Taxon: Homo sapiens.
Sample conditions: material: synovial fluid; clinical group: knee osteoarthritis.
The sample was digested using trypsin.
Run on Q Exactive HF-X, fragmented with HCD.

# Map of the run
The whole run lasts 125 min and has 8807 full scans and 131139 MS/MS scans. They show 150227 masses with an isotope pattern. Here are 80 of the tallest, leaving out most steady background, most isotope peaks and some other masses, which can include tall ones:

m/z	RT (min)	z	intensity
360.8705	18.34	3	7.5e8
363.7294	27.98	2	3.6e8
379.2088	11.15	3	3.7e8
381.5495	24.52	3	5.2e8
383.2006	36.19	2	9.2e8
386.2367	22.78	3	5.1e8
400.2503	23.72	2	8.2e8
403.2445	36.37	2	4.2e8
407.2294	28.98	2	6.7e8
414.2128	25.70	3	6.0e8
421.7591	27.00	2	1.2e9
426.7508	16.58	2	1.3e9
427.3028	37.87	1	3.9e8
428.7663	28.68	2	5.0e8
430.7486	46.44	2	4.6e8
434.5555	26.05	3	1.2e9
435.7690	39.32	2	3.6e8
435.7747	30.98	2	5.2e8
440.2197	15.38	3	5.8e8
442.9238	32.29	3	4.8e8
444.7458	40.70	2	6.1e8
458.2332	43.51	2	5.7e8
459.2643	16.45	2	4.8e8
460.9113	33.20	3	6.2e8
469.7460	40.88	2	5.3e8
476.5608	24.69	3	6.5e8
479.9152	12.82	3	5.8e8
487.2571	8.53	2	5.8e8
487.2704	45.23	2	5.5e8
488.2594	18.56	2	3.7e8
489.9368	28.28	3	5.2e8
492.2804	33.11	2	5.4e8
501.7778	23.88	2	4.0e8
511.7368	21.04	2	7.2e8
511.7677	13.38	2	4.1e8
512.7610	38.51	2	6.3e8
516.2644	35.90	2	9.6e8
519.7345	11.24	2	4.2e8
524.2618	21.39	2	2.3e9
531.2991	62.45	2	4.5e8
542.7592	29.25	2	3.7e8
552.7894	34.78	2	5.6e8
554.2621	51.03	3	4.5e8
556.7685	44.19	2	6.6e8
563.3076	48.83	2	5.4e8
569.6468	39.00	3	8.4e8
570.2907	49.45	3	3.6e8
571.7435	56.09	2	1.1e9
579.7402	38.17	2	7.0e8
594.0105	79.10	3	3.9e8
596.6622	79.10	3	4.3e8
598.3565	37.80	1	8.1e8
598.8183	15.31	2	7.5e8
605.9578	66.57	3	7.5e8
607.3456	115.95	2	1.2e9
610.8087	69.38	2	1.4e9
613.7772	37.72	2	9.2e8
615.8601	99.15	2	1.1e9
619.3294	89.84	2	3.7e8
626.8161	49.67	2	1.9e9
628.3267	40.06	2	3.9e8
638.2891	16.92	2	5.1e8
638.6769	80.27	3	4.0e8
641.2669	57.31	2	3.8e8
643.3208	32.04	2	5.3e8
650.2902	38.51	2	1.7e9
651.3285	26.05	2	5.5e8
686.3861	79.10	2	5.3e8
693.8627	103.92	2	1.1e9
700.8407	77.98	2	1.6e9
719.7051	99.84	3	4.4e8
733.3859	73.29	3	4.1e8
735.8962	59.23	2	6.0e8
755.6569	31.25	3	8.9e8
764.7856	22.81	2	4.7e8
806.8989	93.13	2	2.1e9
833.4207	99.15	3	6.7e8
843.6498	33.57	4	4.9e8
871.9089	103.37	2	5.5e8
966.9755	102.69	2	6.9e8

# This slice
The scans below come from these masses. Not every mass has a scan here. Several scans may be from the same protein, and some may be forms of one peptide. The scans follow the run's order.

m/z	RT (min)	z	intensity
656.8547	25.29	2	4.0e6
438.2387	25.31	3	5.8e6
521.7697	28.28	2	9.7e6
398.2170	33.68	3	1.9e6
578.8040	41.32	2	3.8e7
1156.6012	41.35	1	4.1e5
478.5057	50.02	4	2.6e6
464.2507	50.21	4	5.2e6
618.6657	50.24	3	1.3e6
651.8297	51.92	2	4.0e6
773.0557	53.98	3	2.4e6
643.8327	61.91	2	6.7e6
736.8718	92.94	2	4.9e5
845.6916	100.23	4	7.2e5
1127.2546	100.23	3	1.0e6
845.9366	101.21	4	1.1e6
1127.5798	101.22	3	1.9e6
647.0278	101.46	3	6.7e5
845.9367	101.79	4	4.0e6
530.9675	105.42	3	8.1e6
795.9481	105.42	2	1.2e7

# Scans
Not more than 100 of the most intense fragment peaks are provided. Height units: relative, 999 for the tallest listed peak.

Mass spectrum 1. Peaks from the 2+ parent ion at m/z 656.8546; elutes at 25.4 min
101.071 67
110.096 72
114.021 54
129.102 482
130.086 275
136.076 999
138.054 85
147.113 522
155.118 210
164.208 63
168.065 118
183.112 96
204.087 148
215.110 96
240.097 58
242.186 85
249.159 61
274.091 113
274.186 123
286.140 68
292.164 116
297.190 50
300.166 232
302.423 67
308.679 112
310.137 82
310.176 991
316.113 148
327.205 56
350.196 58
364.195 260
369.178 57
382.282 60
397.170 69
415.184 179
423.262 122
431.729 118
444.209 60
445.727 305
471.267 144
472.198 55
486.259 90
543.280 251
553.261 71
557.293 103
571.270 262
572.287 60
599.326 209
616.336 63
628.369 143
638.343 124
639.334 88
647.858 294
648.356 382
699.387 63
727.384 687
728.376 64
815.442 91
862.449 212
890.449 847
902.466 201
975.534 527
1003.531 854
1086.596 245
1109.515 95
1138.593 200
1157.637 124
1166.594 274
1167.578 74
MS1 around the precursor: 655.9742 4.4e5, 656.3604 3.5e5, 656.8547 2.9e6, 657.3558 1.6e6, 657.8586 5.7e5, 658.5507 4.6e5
Peptide: RGGSIQQYIYK
Certainty: very strong
Peak annotations: 101.071: imm. Q, 129.102: y1-H2O+, 130.086: y1-NH3+, 136.076: imm. Y, 147.113: y1+, 292.164: y2-H2O+, 300.166: b6++, 310.176: y2+, 364.195: b7++, 423.262: y3+, 445.727: b8++, 471.267: b5+, 599.326: b6+, 699.387: a7+, 727.384: b7+, 862.449: a8+, 890.449: b8+, 975.534: a9+, 1003.531: b9+, 1138.593: y10-H2O+, 1166.594: b10+

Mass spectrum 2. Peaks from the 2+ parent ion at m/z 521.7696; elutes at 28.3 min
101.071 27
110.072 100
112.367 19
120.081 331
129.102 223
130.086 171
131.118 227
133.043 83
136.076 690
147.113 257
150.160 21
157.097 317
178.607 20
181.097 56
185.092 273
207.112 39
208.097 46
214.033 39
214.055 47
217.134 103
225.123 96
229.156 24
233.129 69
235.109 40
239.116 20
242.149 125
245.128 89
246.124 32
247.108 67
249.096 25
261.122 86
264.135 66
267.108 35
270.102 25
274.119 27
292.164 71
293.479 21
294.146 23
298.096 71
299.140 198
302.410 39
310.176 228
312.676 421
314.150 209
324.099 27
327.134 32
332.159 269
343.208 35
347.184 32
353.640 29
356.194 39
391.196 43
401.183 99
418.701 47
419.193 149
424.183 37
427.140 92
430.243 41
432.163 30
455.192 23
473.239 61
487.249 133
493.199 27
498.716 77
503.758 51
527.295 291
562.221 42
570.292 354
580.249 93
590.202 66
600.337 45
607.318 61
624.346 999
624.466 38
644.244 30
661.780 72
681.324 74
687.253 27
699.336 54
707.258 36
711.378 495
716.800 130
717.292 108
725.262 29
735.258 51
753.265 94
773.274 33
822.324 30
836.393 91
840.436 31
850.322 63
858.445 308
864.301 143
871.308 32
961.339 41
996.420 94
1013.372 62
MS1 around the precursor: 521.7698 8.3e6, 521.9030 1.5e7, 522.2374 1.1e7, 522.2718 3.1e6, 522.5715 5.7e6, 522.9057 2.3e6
Peptide: SPFSPPSPAR
Certainty: very strong
Peak annotations: 120.081: imm. F, 157.097: a2+, 185.092: b2+, 207.112: FS-CO internal, 217.134: PF-CO internal, 235.109: FS internal, 245.128: PF internal, 312.676: y6++, 314.150: b3-H2O+, 332.159: b3+, 343.208: y3+, 347.184: y7-H2O++, 356.194: y7++, 391.196: a4+, 401.183: b4-H2O+, 419.193: b4+, 430.243: y4+, 527.295: y5+, 607.318: y6-NH3+, 624.346: y6+, 711.378: y7+, 840.436: y8-H2O+, 858.445: y8+

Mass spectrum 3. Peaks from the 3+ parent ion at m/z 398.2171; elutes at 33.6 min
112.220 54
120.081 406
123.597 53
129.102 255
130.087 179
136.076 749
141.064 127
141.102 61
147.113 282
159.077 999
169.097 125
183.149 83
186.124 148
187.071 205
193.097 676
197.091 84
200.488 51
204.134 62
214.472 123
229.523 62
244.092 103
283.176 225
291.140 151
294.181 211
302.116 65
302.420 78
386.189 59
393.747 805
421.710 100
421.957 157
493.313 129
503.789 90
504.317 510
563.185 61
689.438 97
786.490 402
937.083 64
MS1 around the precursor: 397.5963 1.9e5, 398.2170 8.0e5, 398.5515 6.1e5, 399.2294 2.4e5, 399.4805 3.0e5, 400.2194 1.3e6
Peptide: DAGYPK(+57.02)PIFK
Certainty: strong
Peak annotations: 120.081: imm. F, 129.102: y1-H2O+, 130.087: y1-NH3+, 136.076: imm. Y, 147.113: y1+, 159.077: a2+, 187.071: b2+, 204.134: y3++, 244.092: b3+, 283.176: PK(+57.02) internal, 294.181: y2+, 393.747: y6++, 493.313: PK(+57.02)PI internal, 503.789: y8++, 504.317: y4+, 689.438: y5+, 786.490: y6+

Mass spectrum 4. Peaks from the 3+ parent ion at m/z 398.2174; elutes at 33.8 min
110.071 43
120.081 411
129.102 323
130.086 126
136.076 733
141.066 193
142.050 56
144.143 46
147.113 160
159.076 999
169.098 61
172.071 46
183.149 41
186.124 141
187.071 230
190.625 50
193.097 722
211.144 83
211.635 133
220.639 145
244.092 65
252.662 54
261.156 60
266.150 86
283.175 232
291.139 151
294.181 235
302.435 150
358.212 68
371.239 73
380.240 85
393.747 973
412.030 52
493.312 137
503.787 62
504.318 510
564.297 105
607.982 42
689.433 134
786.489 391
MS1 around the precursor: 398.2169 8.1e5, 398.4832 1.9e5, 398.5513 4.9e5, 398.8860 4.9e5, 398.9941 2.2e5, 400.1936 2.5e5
Same precursor as scan 3 and at about the same time. Shared peaks include scan 3's b3+, y1+, y2+, y4+, y5+, y6+, y6++ and y8++.
Peptide: DAGYPK(+57.02)PIFK
Certainty: strong
Peak annotations: 120.081: imm. F, 129.102: y1-H2O+, 130.086: y1-NH3+, 136.076: imm. Y, 147.113: y1+, 159.076: a2+, 183.149: PI-CO internal, 187.071: b2+, 211.144: PI internal, 244.092: b3+, 252.662: y4++, 283.175: PK(+57.02) internal, 294.181: y2+, 358.212: PIF internal, 393.747: y6++, 493.312: PK(+57.02)PI internal, 503.787: y8++, 504.318: y4+, 689.433: y5+, 786.489: y6+

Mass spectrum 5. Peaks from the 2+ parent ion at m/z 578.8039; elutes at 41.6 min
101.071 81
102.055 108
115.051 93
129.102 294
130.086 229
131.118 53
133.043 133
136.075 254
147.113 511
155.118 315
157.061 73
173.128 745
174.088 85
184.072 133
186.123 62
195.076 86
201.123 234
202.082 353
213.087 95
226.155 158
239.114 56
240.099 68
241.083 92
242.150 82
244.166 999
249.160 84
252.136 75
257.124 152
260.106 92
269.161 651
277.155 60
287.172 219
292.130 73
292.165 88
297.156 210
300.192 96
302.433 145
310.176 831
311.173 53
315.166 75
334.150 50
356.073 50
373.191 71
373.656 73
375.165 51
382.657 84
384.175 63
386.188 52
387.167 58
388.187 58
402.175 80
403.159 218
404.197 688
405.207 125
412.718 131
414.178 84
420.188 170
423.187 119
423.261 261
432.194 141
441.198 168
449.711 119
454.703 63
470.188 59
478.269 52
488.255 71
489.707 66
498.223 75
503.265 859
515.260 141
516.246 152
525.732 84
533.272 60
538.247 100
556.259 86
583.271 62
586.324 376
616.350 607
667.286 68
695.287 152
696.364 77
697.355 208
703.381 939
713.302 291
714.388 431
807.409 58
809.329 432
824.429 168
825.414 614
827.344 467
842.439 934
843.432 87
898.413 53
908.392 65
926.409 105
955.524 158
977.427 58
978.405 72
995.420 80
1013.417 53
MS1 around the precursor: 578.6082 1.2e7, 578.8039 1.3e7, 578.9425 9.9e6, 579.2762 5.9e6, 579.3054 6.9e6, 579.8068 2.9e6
Against scan 1, this peptide measures about 156.10 Da lighter. Recurring here: that scan's y1+, y2+ and y3+. Shifted by that mass: that scan's b5+ to 315.166 (b4+ here).
Peptide: GGSIQQYIYK
Certainty: very strong
Peak annotations: 101.071: imm. Q, 115.051: b2+, 129.102: y1-H2O+, 130.086: y1-NH3+, 136.075: imm. Y, 147.113: y1+, 174.088: a3+, 184.072: b3-H2O+, 202.082: b3+, 287.172: a4+, 292.165: y2-H2O+, 297.156: b4-H2O+, 310.176: y2+, 315.166: b4+, 420.188: QQY internal, 423.261: y3+, 478.269: y7++, 533.272: IQQY internal, 586.324: y4+, 697.355: y5-NH3+, 714.388: y5+, 825.414: y6-NH3+, 842.439: y6+, 955.524: y7+

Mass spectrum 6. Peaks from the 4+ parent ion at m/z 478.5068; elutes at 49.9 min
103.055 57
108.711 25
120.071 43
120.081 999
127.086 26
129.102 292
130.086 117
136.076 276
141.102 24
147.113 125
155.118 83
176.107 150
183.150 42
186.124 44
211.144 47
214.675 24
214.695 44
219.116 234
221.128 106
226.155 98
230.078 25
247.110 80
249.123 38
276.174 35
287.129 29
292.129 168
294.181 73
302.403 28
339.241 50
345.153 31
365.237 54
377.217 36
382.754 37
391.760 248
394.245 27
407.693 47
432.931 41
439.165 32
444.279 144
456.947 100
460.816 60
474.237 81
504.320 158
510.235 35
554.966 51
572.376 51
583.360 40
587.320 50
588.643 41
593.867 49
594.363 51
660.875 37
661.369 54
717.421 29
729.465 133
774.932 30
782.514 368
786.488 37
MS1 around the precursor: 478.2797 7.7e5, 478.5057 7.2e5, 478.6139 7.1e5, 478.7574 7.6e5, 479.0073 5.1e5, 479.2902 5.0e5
Relative to scan 4, the neutral mass is about 718.37 Da heavier. Shared peaks include scan 4's y1+, y2+ and y4+.
Peptide: FTNDIK(+57.02)DAGYPKPIFK
Certainty: weak
Next best: FTNDIKD(+57.02)AGYPKPIFK [very weak]
Peak annotations for the leading candidate: 120.081: imm. F, 129.102: y1-H2O+, 130.086: y1-NH3+, 136.076: imm. Y, 147.113: y1+, 183.150: PI-CO internal, 211.144: PI internal, 221.128: a2+, 226.155: PK internal, 230.078: ND internal, 249.123: b2+, 292.129: AGY internal, 294.181: y2+, 339.241: KPI internal, 345.153: b3-H2O+, 365.237: y6++, 504.320: y4+, 510.235: b9++, 554.966: y14+++, 583.360: PKPIF internal, 588.643: y15+++, 660.875: y11++, 717.421: y12++, 729.465: y6+, 774.932: y13++

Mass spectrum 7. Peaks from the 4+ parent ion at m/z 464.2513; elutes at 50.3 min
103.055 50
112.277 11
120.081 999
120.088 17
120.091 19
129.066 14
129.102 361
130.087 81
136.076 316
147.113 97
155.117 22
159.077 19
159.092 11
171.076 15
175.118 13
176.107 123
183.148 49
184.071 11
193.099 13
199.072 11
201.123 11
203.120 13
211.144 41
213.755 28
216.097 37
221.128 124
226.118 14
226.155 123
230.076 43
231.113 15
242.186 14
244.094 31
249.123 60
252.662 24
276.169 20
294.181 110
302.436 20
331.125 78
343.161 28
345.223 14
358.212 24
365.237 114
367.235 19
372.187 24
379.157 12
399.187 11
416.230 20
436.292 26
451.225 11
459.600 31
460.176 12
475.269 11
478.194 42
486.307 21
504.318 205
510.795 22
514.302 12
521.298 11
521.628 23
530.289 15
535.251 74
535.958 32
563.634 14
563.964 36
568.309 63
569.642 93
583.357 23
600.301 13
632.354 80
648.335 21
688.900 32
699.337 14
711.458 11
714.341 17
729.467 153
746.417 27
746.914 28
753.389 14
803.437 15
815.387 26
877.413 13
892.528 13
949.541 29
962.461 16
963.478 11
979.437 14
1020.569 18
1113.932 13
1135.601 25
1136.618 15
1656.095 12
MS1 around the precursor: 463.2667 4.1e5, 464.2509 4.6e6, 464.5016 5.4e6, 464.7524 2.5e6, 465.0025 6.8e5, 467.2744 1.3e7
Against scan 4, this peptide measures about 661.35 Da heavier. The peaks in common include scan 4's y1+, y2+, y4+ and y4++.
Peptide: FTNDIKDAGYPKPIFK
Certainty: very strong
Peak annotations: 120.081: imm. F, 129.066: AG internal, 129.102: y1-H2O+, 130.087: y1-NH3+, 136.076: imm. Y, 147.113: y1+, 183.148: PI-CO internal, 211.144: PI internal, 216.097: TN internal, 221.128: a2+, 226.155: PK internal, 230.076: ND internal, 231.113: b2-H2O+, 242.186: IK internal, 244.094: DAG internal, 249.123: b2+, 252.662: y4++, 276.169: y2-H2O+, 294.181: y2+, 331.125: TND internal, 343.161: NDI internal, 358.212: PIF internal, 365.237: y6++, 372.187: KDAG internal, 436.292: PKPI internal, 459.600: y12+++, 460.176: b4-H2O+, 475.269: y8++, 478.194: b4+, 486.307: y4-H2O+, 504.318: y4+, 510.795: y9++, 535.958: y14+++, 568.309: y10++, 569.642: y15+++, 583.357: PKPIF internal, 632.354: y11++, 688.900: y12++, 729.467: y6+, 746.417: y13++, 746.914: y13++ 13C, 803.437: y14++, 892.528: y7+, 949.541: y8+, 962.461: b9+, 1020.569: y9+, 1135.601: y10+

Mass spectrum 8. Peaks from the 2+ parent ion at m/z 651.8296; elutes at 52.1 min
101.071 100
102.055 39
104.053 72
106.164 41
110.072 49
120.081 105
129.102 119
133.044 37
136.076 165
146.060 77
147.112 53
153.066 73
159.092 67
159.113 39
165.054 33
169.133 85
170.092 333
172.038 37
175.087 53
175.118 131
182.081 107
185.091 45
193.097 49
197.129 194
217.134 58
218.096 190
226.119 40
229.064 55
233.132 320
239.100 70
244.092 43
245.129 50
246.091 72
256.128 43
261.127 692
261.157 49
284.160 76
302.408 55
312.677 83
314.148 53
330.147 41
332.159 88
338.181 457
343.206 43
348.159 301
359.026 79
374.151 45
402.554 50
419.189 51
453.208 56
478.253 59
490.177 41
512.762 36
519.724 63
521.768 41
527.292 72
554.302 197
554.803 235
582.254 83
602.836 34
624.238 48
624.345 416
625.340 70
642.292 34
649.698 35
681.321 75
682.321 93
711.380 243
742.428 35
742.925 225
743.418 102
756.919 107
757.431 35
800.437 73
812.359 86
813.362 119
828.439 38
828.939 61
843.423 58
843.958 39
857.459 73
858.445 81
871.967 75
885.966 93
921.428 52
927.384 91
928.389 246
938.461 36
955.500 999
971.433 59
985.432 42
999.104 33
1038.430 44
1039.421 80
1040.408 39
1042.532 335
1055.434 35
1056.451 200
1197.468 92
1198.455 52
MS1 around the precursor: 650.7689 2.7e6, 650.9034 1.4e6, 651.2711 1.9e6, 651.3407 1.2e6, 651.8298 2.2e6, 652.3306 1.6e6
Against scan 2, this peptide measures about 260.12 Da heavier. The peaks in common include scan 2's y3+, y5+, y6+, y6++, y7+ and y8+.
Peptide: M(+15.99)LSPFSPPSPAR
Certainty: very strong
Peak annotations: 104.053: imm. M, 120.081: imm. F, 175.118: y1+, 197.129: b2-CH4SO+, 233.132: a2+, 256.128: SPA internal, 261.127: b2+, 284.160: b3-CH4SO+, 312.677: y6++, 314.148: SPF-H2O internal, 330.147: b3-H2O+, 332.159: SPF internal, 343.206: y3+, 348.159: b3+, 419.189: SPFS internal, 478.253: y9++, 512.762: y10-H2O++, 521.768: y10++, 527.292: y5+, 624.345: y6+, 711.380: y7+, 858.445: y8+, 955.500: y9+, 1042.532: y10+

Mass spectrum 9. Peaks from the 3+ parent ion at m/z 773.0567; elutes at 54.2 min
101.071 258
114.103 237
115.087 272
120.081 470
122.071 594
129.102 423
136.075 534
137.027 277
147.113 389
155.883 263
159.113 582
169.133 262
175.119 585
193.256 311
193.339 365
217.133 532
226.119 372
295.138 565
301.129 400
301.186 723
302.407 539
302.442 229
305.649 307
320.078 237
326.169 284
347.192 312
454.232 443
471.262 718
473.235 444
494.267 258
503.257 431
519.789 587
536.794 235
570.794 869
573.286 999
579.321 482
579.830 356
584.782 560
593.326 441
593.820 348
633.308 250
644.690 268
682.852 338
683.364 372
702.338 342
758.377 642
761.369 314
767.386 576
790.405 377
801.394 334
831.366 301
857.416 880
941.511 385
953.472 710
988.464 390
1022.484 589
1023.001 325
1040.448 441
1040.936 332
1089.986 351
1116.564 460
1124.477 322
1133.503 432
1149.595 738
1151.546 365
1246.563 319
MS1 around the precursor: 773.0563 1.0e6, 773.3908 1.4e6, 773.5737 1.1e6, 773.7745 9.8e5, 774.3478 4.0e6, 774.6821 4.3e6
Peptide: C(+39.99)PGRRPALNYPVYGETTQVR
Certainty: very weak
Peak annotations: 101.071: imm. Q, 136.075: imm. Y, 175.119: y1+, 305.649: b5++, 503.257: b9++, 584.782: b10++, 633.308: b11++, 682.852: b12++, 767.386: precursor-NH3+++, 790.405: y7+, 857.416: b15++, 953.472: y8+, 988.464: b9-NH3+, 1022.484: b18++, 1149.595: y10+, 1151.546: b10-NH3+

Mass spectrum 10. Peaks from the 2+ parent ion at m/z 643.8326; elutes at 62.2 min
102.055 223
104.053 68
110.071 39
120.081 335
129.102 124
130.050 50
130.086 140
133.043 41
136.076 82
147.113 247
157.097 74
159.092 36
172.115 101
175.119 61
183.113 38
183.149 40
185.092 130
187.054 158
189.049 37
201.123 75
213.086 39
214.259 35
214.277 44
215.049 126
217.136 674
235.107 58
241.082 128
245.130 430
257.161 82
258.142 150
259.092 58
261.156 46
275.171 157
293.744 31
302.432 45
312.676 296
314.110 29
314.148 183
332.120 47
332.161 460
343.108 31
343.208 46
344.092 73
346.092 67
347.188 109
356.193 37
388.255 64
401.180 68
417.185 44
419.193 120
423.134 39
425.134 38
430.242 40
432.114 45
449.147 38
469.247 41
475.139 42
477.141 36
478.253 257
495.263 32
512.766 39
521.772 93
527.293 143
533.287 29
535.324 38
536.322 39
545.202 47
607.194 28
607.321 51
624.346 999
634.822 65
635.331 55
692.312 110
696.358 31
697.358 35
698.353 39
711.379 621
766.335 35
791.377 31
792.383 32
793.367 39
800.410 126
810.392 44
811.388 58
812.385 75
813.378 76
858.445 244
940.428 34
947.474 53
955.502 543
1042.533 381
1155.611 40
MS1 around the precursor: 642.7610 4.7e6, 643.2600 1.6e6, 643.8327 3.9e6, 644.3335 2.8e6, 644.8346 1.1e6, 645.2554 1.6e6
Against scan 8, this peptide measures about 15.99 Da lighter. The peaks in common include scan 8's y6+, y6++, y7+, y8+, y9+, y9++, y10+ and y10++. Shifted by that mass: scan 8's b2+ to 245.130, b3+ to 332.161.
Peptide: MLSPFSPPSPAR
Certainty: very strong
Peak annotations: 104.053: imm. M, 120.081: imm. F, 157.097: SP-CO internal, 175.119: y1+, 183.113: LS-H2O internal, 185.092: SP internal, 201.123: LS internal, 217.136: a2+, 235.107: FS internal, 245.130: b2+, 312.676: y6++, 332.161: b3+, 343.208: y3+, 347.188: y7-H2O++, 356.193: y7++, 419.193: SPFS internal, 430.242: y4+, 469.247: y9-H2O++, 478.253: y9++, 512.766: y10-H2O++, 521.772: y10++, 527.293: y5+, 607.321: y6-NH3+, 624.346: y6+, 634.822: precursor-H2O++, 711.379: y7+, 858.445: y8+, 955.502: y9+, 1042.533: y10+, 1155.611: y11+

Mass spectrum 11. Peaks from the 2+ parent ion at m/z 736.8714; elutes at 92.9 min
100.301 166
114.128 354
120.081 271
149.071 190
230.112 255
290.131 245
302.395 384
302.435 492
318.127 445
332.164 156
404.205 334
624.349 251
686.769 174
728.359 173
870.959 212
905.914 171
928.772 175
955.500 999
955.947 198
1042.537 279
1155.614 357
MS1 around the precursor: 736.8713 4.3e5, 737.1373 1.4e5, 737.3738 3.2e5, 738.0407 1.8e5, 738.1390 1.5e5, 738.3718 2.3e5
Compared with scan 10, this peptide measures about 186.08 Da heavier. Shared peaks include scan 10's y6+, y9+, y10+ and y11+.
Peptide: WMLSPFSPPSPAR
Certainty: strong
Peak annotations: 120.081: imm. F, 290.131: a2+, 318.127: b2+, 332.164: MLS internal, 624.349: y6+, 728.359: precursor-NH3++, 955.500: y9+, 1042.537: y10+, 1155.614: y11+

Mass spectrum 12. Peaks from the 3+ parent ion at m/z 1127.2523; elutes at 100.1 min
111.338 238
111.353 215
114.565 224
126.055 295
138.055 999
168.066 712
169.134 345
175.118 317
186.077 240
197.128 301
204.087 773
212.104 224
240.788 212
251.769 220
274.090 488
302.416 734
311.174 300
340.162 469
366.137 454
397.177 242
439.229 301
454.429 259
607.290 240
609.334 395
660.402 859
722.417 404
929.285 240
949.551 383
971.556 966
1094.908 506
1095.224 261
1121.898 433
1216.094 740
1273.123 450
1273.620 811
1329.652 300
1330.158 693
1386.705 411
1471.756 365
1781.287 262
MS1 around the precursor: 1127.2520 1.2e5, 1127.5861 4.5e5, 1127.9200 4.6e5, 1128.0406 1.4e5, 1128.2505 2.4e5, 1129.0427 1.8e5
Peptide: VPNQGIIINPMLSDETNIC(+57.02)NGKPVDGLTTLR
Certainty: strong
Peak annotations: 169.134: a2+, 175.118: y1+, 197.128: b2+, 311.174: b3+, 340.162: PNQ internal, 439.229: b4+, 609.334: b6+, 660.402: y6+, 722.417: b7+, 949.551: b9+, 971.556: y9+, 1216.094: y22++, 1273.123: y23++, 1273.620: y23++ 13C, 1329.652: y24++, 1330.158: y24++ 13C

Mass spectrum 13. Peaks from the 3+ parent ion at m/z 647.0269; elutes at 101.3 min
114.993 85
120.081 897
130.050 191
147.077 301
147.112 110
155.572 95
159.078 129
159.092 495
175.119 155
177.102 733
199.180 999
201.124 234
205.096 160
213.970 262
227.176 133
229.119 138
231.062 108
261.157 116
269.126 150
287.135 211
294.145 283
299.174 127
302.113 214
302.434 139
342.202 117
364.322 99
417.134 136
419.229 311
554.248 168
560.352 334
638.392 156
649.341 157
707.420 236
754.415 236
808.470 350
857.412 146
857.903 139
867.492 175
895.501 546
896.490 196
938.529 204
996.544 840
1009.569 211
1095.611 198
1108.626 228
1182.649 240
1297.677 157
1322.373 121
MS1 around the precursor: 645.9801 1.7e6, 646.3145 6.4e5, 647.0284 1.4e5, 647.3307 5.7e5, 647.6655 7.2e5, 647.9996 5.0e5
Peptide: GFGGLTGQIVAALSTAK(+57.02)YK
Certainty: very weak
Peak annotations: 120.081: imm. F, 147.077: y2-NH3++, 147.112: y1+, 177.102: a2+, 205.096: b2+, 269.126: TGQ-H2O internal, 287.135: TGQ internal, 299.174: GQI internal, 754.415: y6+, 867.492: y7+, 938.529: y8+, 1009.569: y9+, 1108.626: y10+

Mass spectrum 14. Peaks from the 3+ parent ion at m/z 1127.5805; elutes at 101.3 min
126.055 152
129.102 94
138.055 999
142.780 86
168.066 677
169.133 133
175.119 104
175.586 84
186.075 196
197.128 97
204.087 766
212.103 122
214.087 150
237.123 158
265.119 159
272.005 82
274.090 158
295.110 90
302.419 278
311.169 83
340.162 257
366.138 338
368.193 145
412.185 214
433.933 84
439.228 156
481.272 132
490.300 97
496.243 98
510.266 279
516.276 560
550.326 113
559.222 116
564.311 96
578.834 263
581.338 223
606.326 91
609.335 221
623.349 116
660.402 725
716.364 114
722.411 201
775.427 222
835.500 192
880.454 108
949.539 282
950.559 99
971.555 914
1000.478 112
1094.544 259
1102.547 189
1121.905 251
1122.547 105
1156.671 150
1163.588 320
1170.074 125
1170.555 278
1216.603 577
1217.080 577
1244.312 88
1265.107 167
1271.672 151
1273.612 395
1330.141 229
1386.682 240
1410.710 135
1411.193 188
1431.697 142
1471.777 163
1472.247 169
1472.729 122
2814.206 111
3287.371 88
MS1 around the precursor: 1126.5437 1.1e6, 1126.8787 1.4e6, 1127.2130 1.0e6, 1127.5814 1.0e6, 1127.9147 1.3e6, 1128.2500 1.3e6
Against scan 12, this peptide measures about 0.98 Da heavier. Shared peaks include scan 12's b3+, b4+, b6+, b7+, b9+, y1+, y6+ and y9+. Moved by the same mass, divided by the ion's charge: that scan's y22++ to 1216.603, y23++ to 1273.612, y24++ to 1330.141.
Peptide: VPNQGIIINPMLSDETNIC(+57.02)N(+0.98)GKPVDGLTTLR
Certainty: very strong
Peak annotations: 169.133: a2+, 175.119: y1+, 197.128: b2+, 212.103: PN internal, 311.169: b3+, 340.162: PNQ internal, 439.228: b4+, 490.300: y4+, 496.243: b5+, 510.266: PNQGI internal, 550.326: y10++, 578.834: y11++, 581.338: a6+, 609.335: b6+, 623.349: PNQGII internal, 660.402: y6+, 716.364: y13++, 722.411: b7+, 775.427: y7+, 835.500: b8+, 880.454: y16++, 949.539: b9+, 971.555: y9+, 1102.547: y20++, 1121.905: precursor-NH3+++, 1156.671: y11+, 1216.603: y22++, 1265.107: y23-NH3++, 1271.672: y12+, 1273.612: y23++, 1330.141: y24++, 1386.682: y25++, 1471.777: y27++

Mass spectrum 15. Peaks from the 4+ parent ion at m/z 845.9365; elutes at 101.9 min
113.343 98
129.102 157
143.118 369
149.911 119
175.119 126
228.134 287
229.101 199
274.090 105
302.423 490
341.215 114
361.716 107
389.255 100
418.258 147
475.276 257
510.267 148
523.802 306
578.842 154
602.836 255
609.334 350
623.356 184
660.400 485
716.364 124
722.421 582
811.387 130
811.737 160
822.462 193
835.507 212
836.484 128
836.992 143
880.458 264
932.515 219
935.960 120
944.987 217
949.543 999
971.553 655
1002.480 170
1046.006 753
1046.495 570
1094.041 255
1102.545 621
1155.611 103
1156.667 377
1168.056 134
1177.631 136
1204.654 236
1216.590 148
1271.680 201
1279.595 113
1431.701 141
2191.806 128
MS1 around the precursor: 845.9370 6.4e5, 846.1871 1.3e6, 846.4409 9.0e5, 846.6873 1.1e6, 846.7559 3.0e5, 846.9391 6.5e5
The same neutral mass as scan 14, at another charge. The peaks in common include that scan's y9+, y11+, y11++, y12+, y13++, y16++, y20++ and y22++.
Peptide: VPNQGIIINPMLSDETNIC(+57.02)N(+0.98)GKPVDGLTTLR
Certainty: moderate
Next best: PVNQGIIINPMLSDETNIC(+57.02)N(+0.98)GKPVDGLTTLR [very weak]
Peak annotations for the leading candidate: 175.119: y1+, 228.134: IN internal, 229.101: PM internal, 341.215: IIN internal, 389.255: y3+, 510.267: PNQGI internal, 578.842: y11++, 609.334: b6+, 660.400: y6+, 716.364: y13++, 722.421: b7+, 811.387: y22+++, 835.507: b8+, 880.458: y16++, 932.515: b9-NH3+, 935.960: y17-H2O++, 944.987: y17++, 949.543: b9+, 971.553: y9+, 1002.480: y18++, 1046.006: y19++, 1094.041: y20-NH3++, 1102.545: y20++, 1156.667: y11+, 1168.056: y21++, 1177.631: b11+, 1216.590: y22++, 1271.680: y12+, 1431.701: y13+

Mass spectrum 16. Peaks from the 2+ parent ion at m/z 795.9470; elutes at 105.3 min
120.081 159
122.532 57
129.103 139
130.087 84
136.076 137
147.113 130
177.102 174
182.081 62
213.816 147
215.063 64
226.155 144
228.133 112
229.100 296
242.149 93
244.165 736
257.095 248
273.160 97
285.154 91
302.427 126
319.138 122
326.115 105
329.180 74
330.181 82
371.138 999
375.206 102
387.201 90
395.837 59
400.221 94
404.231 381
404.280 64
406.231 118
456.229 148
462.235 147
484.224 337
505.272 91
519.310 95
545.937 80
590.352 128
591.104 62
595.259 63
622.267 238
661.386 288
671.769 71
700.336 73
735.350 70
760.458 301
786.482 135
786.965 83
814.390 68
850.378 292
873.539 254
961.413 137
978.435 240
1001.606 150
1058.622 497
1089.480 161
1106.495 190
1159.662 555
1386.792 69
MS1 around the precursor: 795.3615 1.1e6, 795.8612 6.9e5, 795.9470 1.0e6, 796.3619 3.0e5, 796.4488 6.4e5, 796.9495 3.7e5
Peptide: GFGGLTGQIVAALSTAK
Certainty: very strong
Peak annotations: 120.081: imm. F, 129.103: y1-H2O+, 130.087: y1-NH3+, 147.113: y1+, 177.102: a2+, 228.133: GGL internal, 242.149: VAA internal, 319.138: b4+, 329.180: GGLT internal, 400.221: LTGQ internal, 406.231: y4+, 519.310: y5+, 590.352: y6+, 661.386: y7+, 700.336: b8-H2O+, 760.458: y8+, 873.539: y9+, 1001.606: y10+, 1058.622: y11+, 1159.662: y12+, 1386.792: y15+

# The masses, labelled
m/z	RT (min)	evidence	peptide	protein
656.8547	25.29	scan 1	RGGSIQQYIYK	PRG4
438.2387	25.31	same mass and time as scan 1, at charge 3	RGGSIQQYIYK	PRG4
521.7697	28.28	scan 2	SPFSPPSPAR	PRG4
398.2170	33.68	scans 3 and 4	DAGYPK(+57.02)PIFK	PRG4
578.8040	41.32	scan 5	GGSIQQYIYK	PRG4
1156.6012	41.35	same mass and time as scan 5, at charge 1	GGSIQQYIYK	PRG4
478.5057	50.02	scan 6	FTNDIK(+57.02)DAGYPKPIFK (uncertain)	PRG4, if the peptide is right
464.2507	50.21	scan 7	FTNDIKDAGYPKPIFK	PRG4
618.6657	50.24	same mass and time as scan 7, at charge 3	FTNDIKDAGYPKPIFK	PRG4
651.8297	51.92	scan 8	M(+15.99)LSPFSPPSPAR	PRG4
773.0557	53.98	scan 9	C(+39.99)PGRRPALNYPVYGETTQVR (only a guess)	PRG4, if the peptide is right
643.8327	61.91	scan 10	MLSPFSPPSPAR	PRG4
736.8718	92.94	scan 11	WMLSPFSPPSPAR	PRG4
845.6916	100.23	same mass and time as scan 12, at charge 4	VPNQGIIINPMLSDETNIC(+57.02)NGKPVDGLTTLR	PRG4
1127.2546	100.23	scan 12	VPNQGIIINPMLSDETNIC(+57.02)NGKPVDGLTTLR	PRG4
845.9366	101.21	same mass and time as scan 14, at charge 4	VPNQGIIINPMLSDETNIC(+57.02)N(+0.98)GKPVDGLTTLR	PRG4
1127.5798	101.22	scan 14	VPNQGIIINPMLSDETNIC(+57.02)N(+0.98)GKPVDGLTTLR	PRG4
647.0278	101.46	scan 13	GFGGLTGQIVAALSTAK(+57.02)YK (only a guess)	PRG4, if the peptide is right
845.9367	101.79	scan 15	VPNQGIIINPMLSDETNIC(+57.02)N(+0.98)GKPVDGLTTLR (uncertain)	PRG4, if the peptide is right
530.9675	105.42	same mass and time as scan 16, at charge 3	GFGGLTGQIVAALSTAK	PRG4
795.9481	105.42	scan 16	GFGGLTGQIVAALSTAK	PRG4

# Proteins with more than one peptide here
- Scans 1, 2, 3, 4, 5, 7, 8, 10, 11, 12, 14 and 16: 9 peptides of Proteoglycan 4 (PRG4, Q92954). These scans cover residues 1128-1158, 1171-1183, 1219-1251 and 1264-1274 of its 1404 residues. Scans 6, 9, 13 and 15 may belong here too.